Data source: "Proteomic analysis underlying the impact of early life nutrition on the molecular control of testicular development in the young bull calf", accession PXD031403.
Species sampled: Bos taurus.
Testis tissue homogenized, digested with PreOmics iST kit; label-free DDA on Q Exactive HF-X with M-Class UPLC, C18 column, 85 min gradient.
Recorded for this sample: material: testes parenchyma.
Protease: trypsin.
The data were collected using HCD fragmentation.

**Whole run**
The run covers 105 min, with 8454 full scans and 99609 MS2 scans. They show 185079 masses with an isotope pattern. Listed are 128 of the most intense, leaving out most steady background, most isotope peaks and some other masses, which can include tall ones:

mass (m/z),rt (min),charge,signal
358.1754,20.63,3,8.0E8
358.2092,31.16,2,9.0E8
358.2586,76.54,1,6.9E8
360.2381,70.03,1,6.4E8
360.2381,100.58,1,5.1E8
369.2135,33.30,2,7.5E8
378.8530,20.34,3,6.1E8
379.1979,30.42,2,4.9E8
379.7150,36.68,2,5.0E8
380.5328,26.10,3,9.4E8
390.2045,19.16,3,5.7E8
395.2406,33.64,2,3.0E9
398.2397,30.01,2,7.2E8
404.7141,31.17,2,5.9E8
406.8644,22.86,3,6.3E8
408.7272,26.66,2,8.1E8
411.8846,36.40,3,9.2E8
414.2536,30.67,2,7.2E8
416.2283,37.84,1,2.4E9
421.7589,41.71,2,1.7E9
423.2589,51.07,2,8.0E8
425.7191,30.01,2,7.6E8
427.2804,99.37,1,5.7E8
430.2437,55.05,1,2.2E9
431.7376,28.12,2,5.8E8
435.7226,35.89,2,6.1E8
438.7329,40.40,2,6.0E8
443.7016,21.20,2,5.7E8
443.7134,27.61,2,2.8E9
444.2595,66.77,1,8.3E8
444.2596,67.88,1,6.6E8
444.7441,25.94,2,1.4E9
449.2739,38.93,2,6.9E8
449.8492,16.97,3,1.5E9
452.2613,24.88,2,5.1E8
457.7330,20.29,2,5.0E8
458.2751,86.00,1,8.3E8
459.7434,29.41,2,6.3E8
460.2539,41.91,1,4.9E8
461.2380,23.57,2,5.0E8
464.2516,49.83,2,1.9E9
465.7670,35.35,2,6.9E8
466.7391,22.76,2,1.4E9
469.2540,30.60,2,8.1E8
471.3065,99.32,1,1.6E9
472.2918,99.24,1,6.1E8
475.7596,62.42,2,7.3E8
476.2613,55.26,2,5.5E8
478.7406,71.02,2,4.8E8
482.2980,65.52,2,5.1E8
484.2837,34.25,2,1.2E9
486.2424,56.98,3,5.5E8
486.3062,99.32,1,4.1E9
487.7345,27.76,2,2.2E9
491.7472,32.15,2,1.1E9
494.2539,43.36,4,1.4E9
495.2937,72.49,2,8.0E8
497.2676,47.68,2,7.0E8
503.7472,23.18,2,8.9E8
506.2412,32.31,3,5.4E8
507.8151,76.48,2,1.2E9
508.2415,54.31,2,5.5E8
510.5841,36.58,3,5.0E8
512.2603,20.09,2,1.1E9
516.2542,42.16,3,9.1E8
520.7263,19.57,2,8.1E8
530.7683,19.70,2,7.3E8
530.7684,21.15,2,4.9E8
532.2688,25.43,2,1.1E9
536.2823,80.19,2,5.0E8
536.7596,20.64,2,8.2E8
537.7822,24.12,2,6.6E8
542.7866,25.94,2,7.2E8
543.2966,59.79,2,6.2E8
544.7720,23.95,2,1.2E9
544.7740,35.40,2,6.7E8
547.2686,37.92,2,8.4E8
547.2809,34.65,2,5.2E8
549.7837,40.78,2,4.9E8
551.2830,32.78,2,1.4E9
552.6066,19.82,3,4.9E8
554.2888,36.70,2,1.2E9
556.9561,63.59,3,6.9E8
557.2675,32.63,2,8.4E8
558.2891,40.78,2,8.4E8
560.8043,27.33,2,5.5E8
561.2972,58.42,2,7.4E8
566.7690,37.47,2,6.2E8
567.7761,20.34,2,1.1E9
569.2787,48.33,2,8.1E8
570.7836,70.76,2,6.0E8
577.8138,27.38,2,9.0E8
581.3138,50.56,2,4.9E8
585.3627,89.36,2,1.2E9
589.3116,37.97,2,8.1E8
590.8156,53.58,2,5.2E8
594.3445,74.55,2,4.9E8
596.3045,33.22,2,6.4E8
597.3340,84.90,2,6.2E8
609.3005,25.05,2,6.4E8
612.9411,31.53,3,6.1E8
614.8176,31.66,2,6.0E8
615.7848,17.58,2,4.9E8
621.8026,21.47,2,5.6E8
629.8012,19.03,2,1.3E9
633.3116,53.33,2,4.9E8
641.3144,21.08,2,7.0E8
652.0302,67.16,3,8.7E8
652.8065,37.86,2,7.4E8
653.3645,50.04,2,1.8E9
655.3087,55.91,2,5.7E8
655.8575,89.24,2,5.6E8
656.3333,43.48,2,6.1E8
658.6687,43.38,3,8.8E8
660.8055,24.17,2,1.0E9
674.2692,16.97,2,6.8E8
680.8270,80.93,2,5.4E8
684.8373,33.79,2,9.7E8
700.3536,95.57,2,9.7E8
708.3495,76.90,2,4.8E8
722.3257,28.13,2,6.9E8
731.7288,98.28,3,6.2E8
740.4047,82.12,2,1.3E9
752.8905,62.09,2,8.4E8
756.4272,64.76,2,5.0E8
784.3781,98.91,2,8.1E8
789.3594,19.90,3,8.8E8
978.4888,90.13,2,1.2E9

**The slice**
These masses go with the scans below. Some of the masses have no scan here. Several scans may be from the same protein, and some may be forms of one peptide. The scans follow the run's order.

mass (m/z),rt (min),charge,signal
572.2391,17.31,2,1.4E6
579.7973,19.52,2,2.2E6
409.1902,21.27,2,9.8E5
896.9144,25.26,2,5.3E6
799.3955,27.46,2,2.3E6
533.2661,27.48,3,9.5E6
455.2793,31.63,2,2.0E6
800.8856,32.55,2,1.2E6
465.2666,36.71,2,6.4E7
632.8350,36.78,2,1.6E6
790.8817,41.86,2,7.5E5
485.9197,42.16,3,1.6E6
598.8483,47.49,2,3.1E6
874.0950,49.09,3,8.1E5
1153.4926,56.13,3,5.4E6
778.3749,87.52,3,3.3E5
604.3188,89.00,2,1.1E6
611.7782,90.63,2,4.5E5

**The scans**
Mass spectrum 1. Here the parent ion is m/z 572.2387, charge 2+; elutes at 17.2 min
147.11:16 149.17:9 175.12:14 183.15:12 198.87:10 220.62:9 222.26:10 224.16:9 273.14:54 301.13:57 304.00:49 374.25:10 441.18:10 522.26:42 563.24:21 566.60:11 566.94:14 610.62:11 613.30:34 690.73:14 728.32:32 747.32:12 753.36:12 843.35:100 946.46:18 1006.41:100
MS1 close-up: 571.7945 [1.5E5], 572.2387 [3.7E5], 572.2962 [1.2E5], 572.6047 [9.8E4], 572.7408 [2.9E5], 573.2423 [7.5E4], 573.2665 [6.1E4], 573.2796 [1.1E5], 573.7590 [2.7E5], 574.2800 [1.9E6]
Best hit: HYDDYSSTR [near certain, 99%]
From: Rbmy (D3JUI7)
Fragment ions:
m/z 175.12: y1
m/z 273.14: a2
m/z 301.13: b2
m/z 563.24: precursor-H2O 2+
m/z 613.30: y5
m/z 728.32: y6
m/z 843.35: y7
m/z 1006.41: y8

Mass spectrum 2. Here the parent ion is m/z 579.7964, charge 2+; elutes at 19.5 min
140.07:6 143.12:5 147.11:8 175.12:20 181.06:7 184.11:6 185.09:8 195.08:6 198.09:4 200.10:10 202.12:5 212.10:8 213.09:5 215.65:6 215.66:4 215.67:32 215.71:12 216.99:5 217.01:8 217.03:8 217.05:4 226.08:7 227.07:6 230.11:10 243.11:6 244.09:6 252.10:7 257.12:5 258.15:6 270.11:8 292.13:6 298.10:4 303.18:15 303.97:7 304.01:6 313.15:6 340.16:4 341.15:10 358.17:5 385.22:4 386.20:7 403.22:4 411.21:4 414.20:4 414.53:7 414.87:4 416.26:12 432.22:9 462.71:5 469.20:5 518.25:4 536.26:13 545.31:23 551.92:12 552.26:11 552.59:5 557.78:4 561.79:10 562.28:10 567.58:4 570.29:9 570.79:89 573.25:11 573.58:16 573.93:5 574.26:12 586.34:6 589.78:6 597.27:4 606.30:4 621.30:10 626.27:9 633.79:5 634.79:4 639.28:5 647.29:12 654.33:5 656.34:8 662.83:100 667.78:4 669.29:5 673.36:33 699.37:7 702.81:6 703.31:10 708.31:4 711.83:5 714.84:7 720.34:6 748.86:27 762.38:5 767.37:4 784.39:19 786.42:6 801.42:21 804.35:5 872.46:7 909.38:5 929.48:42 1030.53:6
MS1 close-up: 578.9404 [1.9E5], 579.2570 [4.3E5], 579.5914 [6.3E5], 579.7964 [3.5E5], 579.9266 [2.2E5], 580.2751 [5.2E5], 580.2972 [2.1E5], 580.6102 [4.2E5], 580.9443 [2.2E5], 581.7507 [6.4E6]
Best hit: QTGAQQELQR [near certain, 99%]
From: Outer kinetochore KNL1 complex subunit ZWINT (ZWINT, Q2TBH8)
Fragment ions:
m/z 175.12: y1
m/z 202.12: a2
m/z 212.10: b2-H2O
m/z 213.09: b2-NH3
m/z 230.11: b2
m/z 257.12: GAQ internal
m/z 270.11: b3-NH3
m/z 303.18: y2
m/z 340.16: b4-H2O
m/z 341.15: b4-NH3
m/z 358.17: b4
m/z 416.26: y3
m/z 469.20: b5-NH3
m/z 545.31: y4
m/z 570.79: precursor-H2O 2+
m/z 656.34: y5-NH3
m/z 673.36: y5
m/z 784.39: y6-NH3
m/z 801.42: y6
m/z 872.46: y7
m/z 929.48: y8
m/z 1030.53: y9

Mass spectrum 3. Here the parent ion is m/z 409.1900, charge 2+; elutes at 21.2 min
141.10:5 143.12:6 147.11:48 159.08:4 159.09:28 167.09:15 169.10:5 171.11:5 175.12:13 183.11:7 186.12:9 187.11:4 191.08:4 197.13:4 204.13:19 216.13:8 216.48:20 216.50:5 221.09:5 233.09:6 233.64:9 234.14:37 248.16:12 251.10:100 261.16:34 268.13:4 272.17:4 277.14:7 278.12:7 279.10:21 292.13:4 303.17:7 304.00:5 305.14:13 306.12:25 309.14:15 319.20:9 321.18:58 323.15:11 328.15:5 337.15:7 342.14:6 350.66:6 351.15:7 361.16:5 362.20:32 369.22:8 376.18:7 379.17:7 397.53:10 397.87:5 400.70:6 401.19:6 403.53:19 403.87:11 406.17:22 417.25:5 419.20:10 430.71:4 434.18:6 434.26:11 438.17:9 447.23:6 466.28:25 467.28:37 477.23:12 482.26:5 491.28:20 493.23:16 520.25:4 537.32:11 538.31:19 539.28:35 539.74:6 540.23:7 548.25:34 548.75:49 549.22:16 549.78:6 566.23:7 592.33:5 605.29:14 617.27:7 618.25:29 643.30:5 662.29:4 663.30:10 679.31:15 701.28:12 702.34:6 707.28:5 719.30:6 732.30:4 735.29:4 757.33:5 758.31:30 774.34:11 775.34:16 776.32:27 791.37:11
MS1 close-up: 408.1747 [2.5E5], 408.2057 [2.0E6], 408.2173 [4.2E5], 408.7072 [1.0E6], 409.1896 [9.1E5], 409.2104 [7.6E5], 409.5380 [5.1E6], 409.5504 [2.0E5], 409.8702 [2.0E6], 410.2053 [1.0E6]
Best hit: DYGYATK [near certain, 99%]
From: Rbmy (D3JUI7)
Fragment ions:
m/z 147.11: y1
m/z 248.16: y2
m/z 251.10: a2
m/z 279.10: b2
m/z 319.20: y3
m/z 482.26: y4
m/z 539.28: y5

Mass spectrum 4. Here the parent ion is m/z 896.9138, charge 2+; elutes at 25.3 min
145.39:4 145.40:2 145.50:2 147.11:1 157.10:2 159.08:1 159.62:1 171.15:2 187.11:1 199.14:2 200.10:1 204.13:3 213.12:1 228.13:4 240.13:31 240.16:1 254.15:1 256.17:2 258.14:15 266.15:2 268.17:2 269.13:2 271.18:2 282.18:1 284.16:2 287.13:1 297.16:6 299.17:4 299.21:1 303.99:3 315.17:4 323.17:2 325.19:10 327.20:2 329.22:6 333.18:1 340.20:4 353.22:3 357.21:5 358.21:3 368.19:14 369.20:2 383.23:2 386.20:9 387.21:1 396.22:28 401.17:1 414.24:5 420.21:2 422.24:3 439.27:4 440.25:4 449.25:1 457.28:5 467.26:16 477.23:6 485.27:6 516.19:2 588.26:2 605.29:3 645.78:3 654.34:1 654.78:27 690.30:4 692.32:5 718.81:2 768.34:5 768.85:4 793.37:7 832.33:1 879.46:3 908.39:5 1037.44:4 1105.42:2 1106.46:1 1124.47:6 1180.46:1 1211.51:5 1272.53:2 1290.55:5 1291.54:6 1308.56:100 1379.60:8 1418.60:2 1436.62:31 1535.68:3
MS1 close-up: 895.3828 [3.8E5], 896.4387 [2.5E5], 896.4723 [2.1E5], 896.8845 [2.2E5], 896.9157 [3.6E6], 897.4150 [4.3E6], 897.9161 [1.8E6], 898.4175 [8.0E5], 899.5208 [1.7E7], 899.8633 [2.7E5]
Best hit: ASVVGAPSSEDTSQGSEGK [near certain, 99%]
From: Treacle ribosome biogenesis factor 1 (TCOF1, E1BHU1)
Fragment ions:
m/z 147.11: y1
m/z 157.10: VG internal
m/z 159.08: b2
m/z 171.15: VV-CO internal
m/z 187.11: y2-NH3
m/z 199.14: VV internal
m/z 204.13: y2
m/z 228.13: VGA internal
m/z 240.13: b3-H2O
m/z 256.17: VVG internal
m/z 258.14: b3
m/z 315.17: y3-H2O
m/z 325.19: VGAP internal
m/z 327.20: VVGA internal
m/z 329.22: a4
m/z 333.18: y3
m/z 357.21: b4
m/z 396.22: b5-H2O
m/z 401.17: PSSE internal
m/z 414.24: b5
m/z 420.21: y4
m/z 457.28: a6
m/z 467.26: b6-H2O
m/z 477.23: y5
m/z 485.27: b6
m/z 516.19: PSSED internal
m/z 588.26: y6-NH3
m/z 605.29: y6
m/z 645.78: y13-H2O 2+
m/z 654.78: y13 2+
m/z 690.30: y14 2+
m/z 692.32: y7
m/z 718.81: y15 2+
m/z 768.34: y16 2+
m/z 793.37: y8
m/z 908.39: y9
m/z 1037.44: y10
m/z 1106.46: y11-H2O
m/z 1124.47: y11
m/z 1211.51: y12
m/z 1290.55: y13-H2O
m/z 1291.54: y13-NH3
m/z 1308.56: y13
m/z 1379.60: y14
m/z 1418.60: y15-H2O
m/z 1436.62: y15
m/z 1535.68: y16

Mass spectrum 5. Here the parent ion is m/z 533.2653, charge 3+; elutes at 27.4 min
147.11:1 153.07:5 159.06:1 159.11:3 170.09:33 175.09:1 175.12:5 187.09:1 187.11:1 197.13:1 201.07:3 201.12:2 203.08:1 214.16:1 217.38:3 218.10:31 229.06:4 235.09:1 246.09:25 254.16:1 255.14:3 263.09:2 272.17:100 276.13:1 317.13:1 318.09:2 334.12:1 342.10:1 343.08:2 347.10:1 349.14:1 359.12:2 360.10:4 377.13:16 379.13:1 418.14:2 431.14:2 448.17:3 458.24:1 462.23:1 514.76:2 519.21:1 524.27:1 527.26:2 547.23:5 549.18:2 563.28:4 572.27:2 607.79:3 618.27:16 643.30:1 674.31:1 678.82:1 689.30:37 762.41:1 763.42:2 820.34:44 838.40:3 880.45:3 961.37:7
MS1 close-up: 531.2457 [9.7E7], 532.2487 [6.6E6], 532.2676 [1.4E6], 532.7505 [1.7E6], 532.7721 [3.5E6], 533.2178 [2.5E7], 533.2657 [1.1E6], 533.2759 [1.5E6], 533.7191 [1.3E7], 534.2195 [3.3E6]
Best hit: QLAAADGGEHVVSSEK [very likely, 90%]
From: Treacle ribosome biogenesis factor 1 (TCOF1, E1BHU1)
Fragment ions:
m/z 147.11: y1
m/z 214.16: a2
m/z 514.76: y10 2+
m/z 527.26: precursor-H2O 3+
m/z 572.27: y11 2+
m/z 607.79: y12 2+
m/z 643.30: y13 2+
m/z 678.82: y14 2+
Likely co-fragmented peptide: NMMAAC(cam)DPR [z=2] - y1 175.12, b2 246.09, y2 272.17, b3 377.13, b4 448.17, b5 519.21, y4 547.23, y5 618.27, y6 689.30, y7 820.34

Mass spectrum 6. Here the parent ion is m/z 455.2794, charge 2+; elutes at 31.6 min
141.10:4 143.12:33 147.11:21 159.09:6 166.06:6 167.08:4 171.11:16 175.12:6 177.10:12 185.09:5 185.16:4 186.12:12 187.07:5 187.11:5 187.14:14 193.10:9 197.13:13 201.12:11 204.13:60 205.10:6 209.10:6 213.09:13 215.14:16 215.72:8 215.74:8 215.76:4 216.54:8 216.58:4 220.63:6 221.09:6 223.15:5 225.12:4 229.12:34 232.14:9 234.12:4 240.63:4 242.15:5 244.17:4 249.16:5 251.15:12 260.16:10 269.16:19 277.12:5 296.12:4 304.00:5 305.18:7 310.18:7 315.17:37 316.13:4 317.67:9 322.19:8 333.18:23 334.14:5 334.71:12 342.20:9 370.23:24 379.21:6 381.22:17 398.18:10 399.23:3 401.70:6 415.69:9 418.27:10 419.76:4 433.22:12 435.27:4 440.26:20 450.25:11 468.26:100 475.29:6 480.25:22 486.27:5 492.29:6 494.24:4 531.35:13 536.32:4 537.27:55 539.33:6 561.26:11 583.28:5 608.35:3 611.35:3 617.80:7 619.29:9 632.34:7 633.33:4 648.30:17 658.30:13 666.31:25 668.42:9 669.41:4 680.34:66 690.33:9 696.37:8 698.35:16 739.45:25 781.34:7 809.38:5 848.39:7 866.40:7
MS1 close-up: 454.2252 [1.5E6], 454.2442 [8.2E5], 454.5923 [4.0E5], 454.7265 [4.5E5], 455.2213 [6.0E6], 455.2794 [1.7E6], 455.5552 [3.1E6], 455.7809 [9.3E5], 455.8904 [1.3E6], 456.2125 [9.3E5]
Best hit: AVAHLLTGK [near certain, 99%]
From: Treacle ribosome biogenesis factor 1 (TCOF1, E1BHU1)
Fragment ions:
m/z 143.12: a2
m/z 147.11: y1
m/z 171.11: b2
m/z 186.12: y2-H2O
m/z 187.11: y2-NH3
m/z 201.12: y4-NH3 2+
m/z 204.13: y2
m/z 242.15: b3
m/z 305.18: y3
m/z 322.19: AHL internal
m/z 334.71: y6 2+
m/z 370.23: y7 2+
m/z 379.21: b4
m/z 418.27: y4
m/z 419.76: y8 2+
m/z 435.27: AHLL internal
m/z 492.29: b5
m/z 531.35: y5
m/z 739.45: y7
Likely co-fragmented peptide: ELRSPDEGFEGK [z=3] - y3 333.18, b3 399.23, y4 480.25, b4 486.27, y5 537.27, y6 666.31, b6 698.35, y7 781.34

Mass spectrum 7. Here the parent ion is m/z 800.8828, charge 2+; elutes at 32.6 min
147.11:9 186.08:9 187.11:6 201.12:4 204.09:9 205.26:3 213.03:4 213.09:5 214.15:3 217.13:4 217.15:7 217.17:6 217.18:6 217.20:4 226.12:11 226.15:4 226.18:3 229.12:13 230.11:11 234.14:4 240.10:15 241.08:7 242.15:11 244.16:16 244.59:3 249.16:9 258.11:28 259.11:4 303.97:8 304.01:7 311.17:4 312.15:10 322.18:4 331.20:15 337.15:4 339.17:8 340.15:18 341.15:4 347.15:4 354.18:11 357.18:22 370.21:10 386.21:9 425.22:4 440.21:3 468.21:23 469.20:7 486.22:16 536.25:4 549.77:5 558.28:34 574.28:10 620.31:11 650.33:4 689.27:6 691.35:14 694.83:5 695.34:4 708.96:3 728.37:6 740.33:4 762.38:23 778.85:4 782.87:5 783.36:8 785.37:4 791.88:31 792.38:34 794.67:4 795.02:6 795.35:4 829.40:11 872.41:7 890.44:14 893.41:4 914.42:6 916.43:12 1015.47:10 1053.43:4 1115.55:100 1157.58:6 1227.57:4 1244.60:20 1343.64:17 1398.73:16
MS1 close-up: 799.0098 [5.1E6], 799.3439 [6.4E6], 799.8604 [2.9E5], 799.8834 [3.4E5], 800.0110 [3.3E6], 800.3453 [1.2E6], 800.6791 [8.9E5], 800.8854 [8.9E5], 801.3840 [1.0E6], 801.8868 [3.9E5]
Best hit: QEVEPQQAAGTMSPK [near certain, 99%]
From: Treacle ribosome biogenesis factor 1 (TCOF1, E1BHU1)
Fragment ions:
m/z 147.11: y1
m/z 201.12: EV-CO internal
m/z 226.12: PQ internal
m/z 226.15: y2-H2O
m/z 229.12: EV internal
m/z 230.11: a2
m/z 240.10: b2-H2O
m/z 241.08: b2-NH3
m/z 244.16: y2
m/z 258.11: b2
m/z 331.20: y3
m/z 339.17: b3-H2O
m/z 340.15: b3-NH3
m/z 354.18: PQQ internal
m/z 357.18: b3
m/z 425.22: PQQA internal
m/z 468.21: b4-H2O
m/z 486.22: b4
m/z 549.77: y11-NH3 2+
m/z 558.28: y11 2+
m/z 620.31: y6
m/z 691.35: y7
m/z 762.38: y8
m/z 791.88: precursor-H2O 2+
m/z 792.38: precursor-H2O 2+ iso1
m/z 890.44: y9
m/z 1115.55: y11
m/z 1227.57: y12-NH3
m/z 1244.60: y12

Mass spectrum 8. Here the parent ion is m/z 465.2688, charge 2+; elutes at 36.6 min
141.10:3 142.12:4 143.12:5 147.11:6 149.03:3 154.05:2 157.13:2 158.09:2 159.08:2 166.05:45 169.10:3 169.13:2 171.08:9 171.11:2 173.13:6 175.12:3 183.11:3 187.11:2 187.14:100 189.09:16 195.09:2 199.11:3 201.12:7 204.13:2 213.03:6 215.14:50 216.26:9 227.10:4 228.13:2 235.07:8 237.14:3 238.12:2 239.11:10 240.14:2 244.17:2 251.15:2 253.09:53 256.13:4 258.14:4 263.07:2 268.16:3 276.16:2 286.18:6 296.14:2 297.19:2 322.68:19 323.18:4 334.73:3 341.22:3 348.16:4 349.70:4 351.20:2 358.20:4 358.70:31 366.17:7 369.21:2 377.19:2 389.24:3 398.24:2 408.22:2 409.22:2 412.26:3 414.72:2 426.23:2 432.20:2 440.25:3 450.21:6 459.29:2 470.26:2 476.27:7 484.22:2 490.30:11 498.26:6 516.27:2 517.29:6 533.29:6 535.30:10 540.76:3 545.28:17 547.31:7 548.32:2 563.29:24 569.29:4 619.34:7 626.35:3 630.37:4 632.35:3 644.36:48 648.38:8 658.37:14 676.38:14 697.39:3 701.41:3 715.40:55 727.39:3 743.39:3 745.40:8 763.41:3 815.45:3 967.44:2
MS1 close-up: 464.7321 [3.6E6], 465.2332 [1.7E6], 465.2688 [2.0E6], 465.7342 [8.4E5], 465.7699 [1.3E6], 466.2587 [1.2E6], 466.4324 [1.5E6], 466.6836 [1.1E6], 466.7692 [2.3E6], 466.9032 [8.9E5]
Best hit: TLAPASLEK [near certain, 99%]
From: Treacle ribosome biogenesis factor 1 (TCOF1, E1BHU1)
Fragment ions:
m/z 147.11: y1
m/z 187.14: a2
m/z 215.14: b2
m/z 238.12: PAS-H2O internal
m/z 240.14: APA internal
m/z 256.13: PAS internal
m/z 258.14: y2-H2O
m/z 268.16: b3-H2O
m/z 276.16: y2
m/z 286.18: b3
m/z 322.68: y6 2+
m/z 358.20: y7 2+
m/z 369.21: PASL internal
m/z 389.24: y3
m/z 476.27: y4
m/z 498.26: PASLE internal
m/z 547.31: y5
m/z 626.35: y6-H2O
m/z 644.36: y6
m/z 697.39: y7-H2O
m/z 715.40: y7

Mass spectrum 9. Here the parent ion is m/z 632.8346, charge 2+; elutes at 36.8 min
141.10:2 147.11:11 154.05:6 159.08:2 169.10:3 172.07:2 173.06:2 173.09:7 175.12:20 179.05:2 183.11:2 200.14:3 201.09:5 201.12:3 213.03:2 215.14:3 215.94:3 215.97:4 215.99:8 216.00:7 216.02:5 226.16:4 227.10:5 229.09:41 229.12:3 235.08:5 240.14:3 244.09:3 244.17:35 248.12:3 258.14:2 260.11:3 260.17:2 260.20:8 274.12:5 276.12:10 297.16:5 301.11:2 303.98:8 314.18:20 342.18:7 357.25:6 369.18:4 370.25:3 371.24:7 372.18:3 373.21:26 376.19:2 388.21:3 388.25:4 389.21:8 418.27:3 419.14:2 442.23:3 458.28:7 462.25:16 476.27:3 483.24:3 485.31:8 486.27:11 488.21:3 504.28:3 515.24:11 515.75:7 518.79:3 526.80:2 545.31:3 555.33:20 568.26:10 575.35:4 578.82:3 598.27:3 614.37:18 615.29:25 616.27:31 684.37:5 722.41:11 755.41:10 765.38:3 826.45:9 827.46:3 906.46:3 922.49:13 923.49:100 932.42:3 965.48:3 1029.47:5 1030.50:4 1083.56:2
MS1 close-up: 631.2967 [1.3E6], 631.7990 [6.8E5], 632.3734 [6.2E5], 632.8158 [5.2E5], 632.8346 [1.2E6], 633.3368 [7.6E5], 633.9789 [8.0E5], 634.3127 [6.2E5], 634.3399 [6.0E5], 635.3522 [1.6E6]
Best hit: GGNLPAAEPSPVR [near certain, 99%]
From: DNA ligase (LIG3, F1MQY1)
Fragment ions:
m/z 175.12: y1
m/z 229.09: b3
m/z 240.14: PAA internal
m/z 314.18: a4
m/z 342.18: b4
m/z 369.18: PAAE internal
m/z 371.24: y3
m/z 462.25: y9 2+
m/z 518.79: y10 2+
m/z 555.33: y5
m/z 684.37: y6
m/z 755.41: y7
m/z 826.45: y8
m/z 906.46: y9-NH3
m/z 923.49: y9

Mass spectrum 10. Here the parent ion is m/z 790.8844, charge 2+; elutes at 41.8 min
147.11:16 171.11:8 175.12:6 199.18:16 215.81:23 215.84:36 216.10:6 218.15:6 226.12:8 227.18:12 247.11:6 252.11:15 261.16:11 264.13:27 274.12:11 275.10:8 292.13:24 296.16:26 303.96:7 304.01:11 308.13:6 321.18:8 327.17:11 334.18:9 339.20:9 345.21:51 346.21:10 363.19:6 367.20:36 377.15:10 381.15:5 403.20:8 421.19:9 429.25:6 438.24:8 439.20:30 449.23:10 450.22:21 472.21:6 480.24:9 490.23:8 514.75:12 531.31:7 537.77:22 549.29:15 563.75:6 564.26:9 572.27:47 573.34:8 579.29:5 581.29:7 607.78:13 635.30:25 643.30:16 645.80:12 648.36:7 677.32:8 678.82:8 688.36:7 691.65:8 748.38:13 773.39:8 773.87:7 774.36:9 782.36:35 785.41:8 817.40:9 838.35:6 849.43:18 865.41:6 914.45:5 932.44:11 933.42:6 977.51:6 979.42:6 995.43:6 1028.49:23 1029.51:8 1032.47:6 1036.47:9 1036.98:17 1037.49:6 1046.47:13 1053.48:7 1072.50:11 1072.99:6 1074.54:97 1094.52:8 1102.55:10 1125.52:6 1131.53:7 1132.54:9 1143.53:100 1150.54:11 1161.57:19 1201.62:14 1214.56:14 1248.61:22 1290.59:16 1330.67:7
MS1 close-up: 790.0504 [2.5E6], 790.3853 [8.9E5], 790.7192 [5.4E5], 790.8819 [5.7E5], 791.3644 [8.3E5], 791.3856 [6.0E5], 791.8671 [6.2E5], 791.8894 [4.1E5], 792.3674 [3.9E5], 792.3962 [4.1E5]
Relative to scan 5, the neutral mass is about 17.02 Da lighter. Shared peaks include scan 5's y1, y10 2+, y11 2+, y12 2+, y13 2+ and y14 2+.
Best hit: (pyro)-QLAAADGGEHVVSSEK [near certain, 99%]
From: Treacle ribosome biogenesis factor 1 (TCOF1, E1BHU1)
Fragment ions:
m/z 147.11: y1
m/z 296.16: b3
m/z 339.20: a4
m/z 363.19: y3
m/z 367.20: b4
m/z 381.15: GGEH internal
m/z 438.24: b5
m/z 450.22: y4
m/z 514.75: y10 2+
m/z 549.29: y5
m/z 563.75: y11-NH3 2+
m/z 572.27: y11 2+
m/z 607.78: y12 2+
m/z 643.30: y13 2+
m/z 648.36: y6
m/z 678.82: y14 2+
m/z 782.36: precursor-NH3 2+
m/z 785.41: y7
m/z 914.45: y8
m/z 933.42: b10
m/z 1028.49: y10
m/z 1032.47: b11
m/z 1125.52: y11-H2O
m/z 1131.53: b12
m/z 1132.54: b12 iso1
m/z 1143.53: y11
m/z 1214.56: y12
Likely co-fragmented peptide: IGYSSPQTLADQSSK [z=2] - b2 171.11, y3 321.18, b3 334.18, y4 449.23, y5 564.26, y6 635.30, y7 748.38, y8 849.43, y10 1074.54, y11 1161.57, y12 1248.61

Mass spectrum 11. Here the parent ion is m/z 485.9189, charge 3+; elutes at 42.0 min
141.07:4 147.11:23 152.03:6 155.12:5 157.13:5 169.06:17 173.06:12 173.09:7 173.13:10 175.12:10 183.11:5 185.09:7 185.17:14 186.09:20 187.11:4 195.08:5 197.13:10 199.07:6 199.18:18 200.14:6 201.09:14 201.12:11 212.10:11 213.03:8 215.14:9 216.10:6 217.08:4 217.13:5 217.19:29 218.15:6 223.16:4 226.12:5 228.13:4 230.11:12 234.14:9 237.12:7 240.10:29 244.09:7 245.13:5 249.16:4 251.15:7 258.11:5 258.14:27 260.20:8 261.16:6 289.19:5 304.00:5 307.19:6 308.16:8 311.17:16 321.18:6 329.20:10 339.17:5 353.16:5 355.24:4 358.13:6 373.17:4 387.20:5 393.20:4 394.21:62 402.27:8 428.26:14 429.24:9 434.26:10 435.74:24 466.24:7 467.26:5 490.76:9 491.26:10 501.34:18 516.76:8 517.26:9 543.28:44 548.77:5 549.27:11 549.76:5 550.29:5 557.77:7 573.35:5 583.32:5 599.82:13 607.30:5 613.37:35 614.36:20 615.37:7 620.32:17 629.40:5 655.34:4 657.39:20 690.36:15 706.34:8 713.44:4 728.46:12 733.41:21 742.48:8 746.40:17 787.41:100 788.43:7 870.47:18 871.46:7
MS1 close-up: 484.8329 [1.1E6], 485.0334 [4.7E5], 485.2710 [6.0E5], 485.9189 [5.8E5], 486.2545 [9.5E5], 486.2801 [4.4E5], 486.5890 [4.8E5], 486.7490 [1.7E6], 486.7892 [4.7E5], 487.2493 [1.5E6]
Best hit: EQISQHIADLSSK [near certain, 99%]
From: DNA ligase (LIG3, F1MQY1)
Fragment ions:
m/z 147.11: y1
m/z 230.11: a2
m/z 234.14: y2
m/z 240.10: b2-H2O
m/z 258.11: b2
m/z 321.18: y3
m/z 353.16: SQH internal
m/z 434.26: y4
m/z 435.74: y8 2+
m/z 466.24: ISQH internal
m/z 490.76: y9-H2O 2+
m/z 491.26: y9-NH3 2+
m/z 543.28: y10 2+
m/z 599.82: y11 2+
m/z 620.32: y6
m/z 655.34: b12 2+
m/z 733.41: y7
m/z 870.47: y8

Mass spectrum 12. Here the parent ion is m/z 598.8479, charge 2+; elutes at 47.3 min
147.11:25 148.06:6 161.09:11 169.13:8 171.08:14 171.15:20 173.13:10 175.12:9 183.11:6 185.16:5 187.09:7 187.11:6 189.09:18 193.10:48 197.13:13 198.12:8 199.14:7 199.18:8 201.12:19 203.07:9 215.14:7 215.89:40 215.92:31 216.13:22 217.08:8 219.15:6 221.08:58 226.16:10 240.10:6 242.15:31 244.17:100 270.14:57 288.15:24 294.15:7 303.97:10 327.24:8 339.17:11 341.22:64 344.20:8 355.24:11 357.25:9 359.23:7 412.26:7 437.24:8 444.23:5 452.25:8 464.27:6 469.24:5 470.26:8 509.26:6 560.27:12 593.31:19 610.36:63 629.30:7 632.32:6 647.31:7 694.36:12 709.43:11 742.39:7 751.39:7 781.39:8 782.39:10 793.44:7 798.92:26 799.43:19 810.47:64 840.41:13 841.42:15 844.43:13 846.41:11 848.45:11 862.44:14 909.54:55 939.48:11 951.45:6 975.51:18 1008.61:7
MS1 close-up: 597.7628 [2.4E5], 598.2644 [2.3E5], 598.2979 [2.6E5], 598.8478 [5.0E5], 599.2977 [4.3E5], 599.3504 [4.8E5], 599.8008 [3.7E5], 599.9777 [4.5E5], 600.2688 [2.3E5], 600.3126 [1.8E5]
Best hit: TSVVTVPTAPPK [near certain, 99%]
From: Treacle ribosome biogenesis factor 1 (TCOF1, E1BHU1)
Fragment ions:
m/z 147.11: y1
m/z 161.09: a2
m/z 169.13: VP-CO internal
m/z 171.08: b2-H2O
m/z 171.15: VV-CO internal
m/z 173.13: VT-CO internal
m/z 183.11: VT-H2O internal
m/z 187.11: SV internal
m/z 189.09: b2
m/z 197.13: VP internal
m/z 199.14: VV internal
m/z 201.12: VT internal
m/z 226.16: y2-H2O
m/z 244.17: y2
m/z 270.14: b3-H2O
m/z 288.15: b3
m/z 341.22: y3
m/z 412.26: y4
m/z 470.26: b5-H2O
m/z 610.36: y6
m/z 709.43: y7
m/z 810.47: y8
m/z 909.54: y9
m/z 1008.61: y10

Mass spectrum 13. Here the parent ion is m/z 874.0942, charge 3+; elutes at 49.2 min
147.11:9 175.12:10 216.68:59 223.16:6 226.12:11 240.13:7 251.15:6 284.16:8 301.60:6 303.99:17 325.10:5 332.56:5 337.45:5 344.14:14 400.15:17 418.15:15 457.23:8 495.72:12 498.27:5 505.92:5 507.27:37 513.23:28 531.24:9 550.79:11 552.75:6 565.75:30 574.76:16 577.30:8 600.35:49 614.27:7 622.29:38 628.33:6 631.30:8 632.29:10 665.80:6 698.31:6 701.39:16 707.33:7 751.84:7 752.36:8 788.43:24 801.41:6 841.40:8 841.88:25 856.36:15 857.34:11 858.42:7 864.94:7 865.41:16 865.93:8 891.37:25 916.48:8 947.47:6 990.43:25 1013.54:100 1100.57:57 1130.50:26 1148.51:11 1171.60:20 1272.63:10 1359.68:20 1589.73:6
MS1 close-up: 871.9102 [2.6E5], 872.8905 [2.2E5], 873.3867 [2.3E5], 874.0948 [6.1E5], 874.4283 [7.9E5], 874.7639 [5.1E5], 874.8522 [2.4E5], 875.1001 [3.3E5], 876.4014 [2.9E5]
Best hit: TPSSSGTDSAVGTLSTASPQSTPTQVR [near certain, 99%]
From: Treacle ribosome biogenesis factor 1 (TCOF1, E1BHU1)
Fragment ions:
m/z 175.12: y1
m/z 226.12: PQ internal
m/z 498.27: y9-H2O 2+
m/z 507.27: y9 2+
m/z 550.79: y10 2+
m/z 577.30: y11-H2O 2+
m/z 600.35: y5
m/z 701.39: y6
m/z 788.43: y7
m/z 891.37: b10
m/z 916.48: y8
m/z 990.43: b11
m/z 1013.54: y9
m/z 1100.57: y10
m/z 1130.50: b13-H2O
m/z 1148.51: b13
m/z 1171.60: y11
m/z 1359.68: y13
m/z 1589.73: b18-H2O

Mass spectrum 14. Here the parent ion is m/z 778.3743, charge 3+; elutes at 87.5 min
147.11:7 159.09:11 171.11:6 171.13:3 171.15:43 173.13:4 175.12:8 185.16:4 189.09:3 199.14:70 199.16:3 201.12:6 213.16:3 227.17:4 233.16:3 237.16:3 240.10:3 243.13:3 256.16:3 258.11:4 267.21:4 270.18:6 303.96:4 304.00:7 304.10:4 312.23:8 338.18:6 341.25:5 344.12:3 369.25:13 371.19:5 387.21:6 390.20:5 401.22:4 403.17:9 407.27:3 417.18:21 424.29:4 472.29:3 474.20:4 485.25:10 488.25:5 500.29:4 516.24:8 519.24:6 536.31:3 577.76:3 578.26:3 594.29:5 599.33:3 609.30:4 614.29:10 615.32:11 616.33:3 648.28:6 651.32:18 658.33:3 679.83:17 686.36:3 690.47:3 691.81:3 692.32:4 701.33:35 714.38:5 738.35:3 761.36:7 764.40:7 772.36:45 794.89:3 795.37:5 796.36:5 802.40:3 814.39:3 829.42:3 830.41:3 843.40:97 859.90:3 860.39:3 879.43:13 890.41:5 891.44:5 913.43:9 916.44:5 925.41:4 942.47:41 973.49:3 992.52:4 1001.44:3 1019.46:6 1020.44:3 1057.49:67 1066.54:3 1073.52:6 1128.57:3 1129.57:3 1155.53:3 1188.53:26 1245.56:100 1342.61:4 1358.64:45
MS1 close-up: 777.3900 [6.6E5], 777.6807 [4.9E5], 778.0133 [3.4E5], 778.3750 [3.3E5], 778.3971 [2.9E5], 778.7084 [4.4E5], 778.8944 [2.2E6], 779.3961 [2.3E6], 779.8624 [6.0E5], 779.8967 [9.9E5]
Best hit: KIEDLTELEGWEELEENEK [very likely, 90%]
From: DNA ligase (LIG3, F1MQY1)
Fragment ions:
m/z 147.11: y1
m/z 159.09: immonium W
m/z 390.20: y3
m/z 519.24: y4
m/z 599.33: b5
m/z 648.28: y5
m/z 761.36: y6
m/z 772.36: precursor-H2O 3+
m/z 829.42: b7
m/z 843.40: b14 2+
m/z 890.41: y7
m/z 1001.44: y8-H2O
m/z 1019.46: y8
m/z 1128.57: b10
m/z 1129.57: b10 iso1
Likely co-fragmented peptide: VVIGMDVAASEFYR [z=2] - y1 175.12, b2 199.14, b3 312.23, y2 338.18, b4 369.25, y3 485.25, y4 614.29, b6 615.32, y5 701.33, b7 714.38, y8 942.47, y9 1057.49, y10 1188.53, y12 1358.64

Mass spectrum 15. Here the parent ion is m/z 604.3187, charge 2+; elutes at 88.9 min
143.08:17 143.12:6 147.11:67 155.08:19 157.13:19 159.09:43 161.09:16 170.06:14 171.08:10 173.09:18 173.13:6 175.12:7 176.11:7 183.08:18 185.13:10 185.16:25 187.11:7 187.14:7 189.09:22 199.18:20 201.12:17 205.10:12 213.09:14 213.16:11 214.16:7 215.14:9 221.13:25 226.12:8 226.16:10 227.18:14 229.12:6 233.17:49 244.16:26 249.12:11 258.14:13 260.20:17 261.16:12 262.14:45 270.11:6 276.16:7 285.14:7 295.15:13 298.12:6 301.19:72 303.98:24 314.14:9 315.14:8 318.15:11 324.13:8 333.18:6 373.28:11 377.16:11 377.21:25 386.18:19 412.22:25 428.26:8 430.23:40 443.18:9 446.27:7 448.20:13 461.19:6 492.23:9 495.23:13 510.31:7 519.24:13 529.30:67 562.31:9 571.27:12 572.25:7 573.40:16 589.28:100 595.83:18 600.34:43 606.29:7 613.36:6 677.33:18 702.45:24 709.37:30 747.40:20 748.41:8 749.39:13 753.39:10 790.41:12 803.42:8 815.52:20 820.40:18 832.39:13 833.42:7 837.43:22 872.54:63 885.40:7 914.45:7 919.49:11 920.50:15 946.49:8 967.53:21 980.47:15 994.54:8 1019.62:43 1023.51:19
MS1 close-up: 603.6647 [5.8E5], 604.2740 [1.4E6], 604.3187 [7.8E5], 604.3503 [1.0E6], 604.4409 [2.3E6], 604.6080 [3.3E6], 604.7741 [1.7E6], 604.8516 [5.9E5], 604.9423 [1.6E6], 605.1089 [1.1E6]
Best hit: ALWQFNGMIK [very likely, 90%]
From: Phospholipase A2 (PLA2G1B, P00593)
Fragment ions:
m/z 147.11: y1
m/z 157.13: a2
m/z 159.09: immonium W
m/z 185.13: b2
m/z 260.20: y2
m/z 562.31: y5
m/z 709.37: y6
m/z 820.40: y7-NH3
m/z 837.43: y7
m/z 1023.51: y8
Likely co-fragmented peptide: VAHALAEGLGVIAC(cam)IGEK [z=3] - y2 276.16, y3 333.18, y5 606.29, y6 677.33, b8 749.39, y7 790.41

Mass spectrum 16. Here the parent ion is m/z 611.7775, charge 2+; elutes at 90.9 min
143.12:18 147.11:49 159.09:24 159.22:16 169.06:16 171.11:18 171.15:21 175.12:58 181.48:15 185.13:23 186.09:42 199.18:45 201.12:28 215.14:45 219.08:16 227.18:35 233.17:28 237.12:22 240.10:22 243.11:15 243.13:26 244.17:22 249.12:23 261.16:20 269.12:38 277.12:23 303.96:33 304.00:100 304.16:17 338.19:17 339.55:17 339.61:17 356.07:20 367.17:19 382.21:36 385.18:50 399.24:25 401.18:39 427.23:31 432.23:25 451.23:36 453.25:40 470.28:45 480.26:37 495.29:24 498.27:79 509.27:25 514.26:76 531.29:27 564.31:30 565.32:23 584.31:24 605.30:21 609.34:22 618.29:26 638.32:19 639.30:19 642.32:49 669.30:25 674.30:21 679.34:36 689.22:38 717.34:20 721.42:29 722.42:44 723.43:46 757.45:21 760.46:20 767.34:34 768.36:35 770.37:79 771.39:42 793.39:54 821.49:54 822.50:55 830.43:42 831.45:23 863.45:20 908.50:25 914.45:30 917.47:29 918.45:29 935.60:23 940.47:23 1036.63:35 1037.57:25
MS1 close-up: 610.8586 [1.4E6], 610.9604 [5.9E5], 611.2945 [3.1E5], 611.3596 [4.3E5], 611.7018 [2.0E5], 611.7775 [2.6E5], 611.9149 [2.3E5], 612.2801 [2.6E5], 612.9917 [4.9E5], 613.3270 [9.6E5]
Best hit: unassigned

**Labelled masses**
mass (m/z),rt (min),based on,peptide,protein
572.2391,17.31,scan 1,HYDDYSSTR,Rbmy (D3JUI7)
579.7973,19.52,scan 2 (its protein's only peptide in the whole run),QTGAQQELQR,ZWINT (rests on one peptide)
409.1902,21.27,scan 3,DYGYATK,Rbmy (D3JUI7)
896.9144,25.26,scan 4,ASVVGAPSSEDTSQGSEGK,TCOF1
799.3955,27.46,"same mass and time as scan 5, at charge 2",QLAAADGGEHVVSSEK,TCOF1
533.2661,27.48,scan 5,QLAAADGGEHVVSSEK,TCOF1
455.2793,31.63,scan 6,AVAHLLTGK,TCOF1
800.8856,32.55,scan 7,QEVEPQQAAGTMSPK,TCOF1
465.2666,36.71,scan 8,TLAPASLEK,TCOF1
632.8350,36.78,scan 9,GGNLPAAEPSPVR,LIG3
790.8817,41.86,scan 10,(pyro)-QLAAADGGEHVVSSEK,TCOF1
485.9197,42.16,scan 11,EQISQHIADLSSK,LIG3
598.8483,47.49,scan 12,TSVVTVPTAPPK,TCOF1
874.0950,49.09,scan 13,TPSSSGTDSAVGTLSTASPQSTPTQVR,TCOF1
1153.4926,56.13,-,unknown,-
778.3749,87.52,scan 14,KIEDLTELEGWEELEENEK,LIG3
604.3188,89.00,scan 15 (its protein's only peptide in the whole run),ALWQFNGMIK,PLA2G1B (rests on one peptide)
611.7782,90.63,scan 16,unknown,-

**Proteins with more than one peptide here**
- Scans 1 and 3: 2 peptides of Rbmy (D3JUI7). These scans cover residues 208-214 and 307-315 of its 387 residues.
- Scans 4, 5, 6, 7, 8, 10, 12 and 13: 7 peptides of Treacle ribosome biogenesis factor 1 (TCOF1, E1BHU1). These scans cover residues 150-158, 903-911, 993-1004, 1009-1027, 1065-1091, 1222-1236 and 1338-1353 of its 1458 residues.
- Scans 9, 11 and 14: 3 peptides of DNA ligase (LIG3, F1MQY1). These scans cover residues 155-186 and 897-909 of its 1025 residues.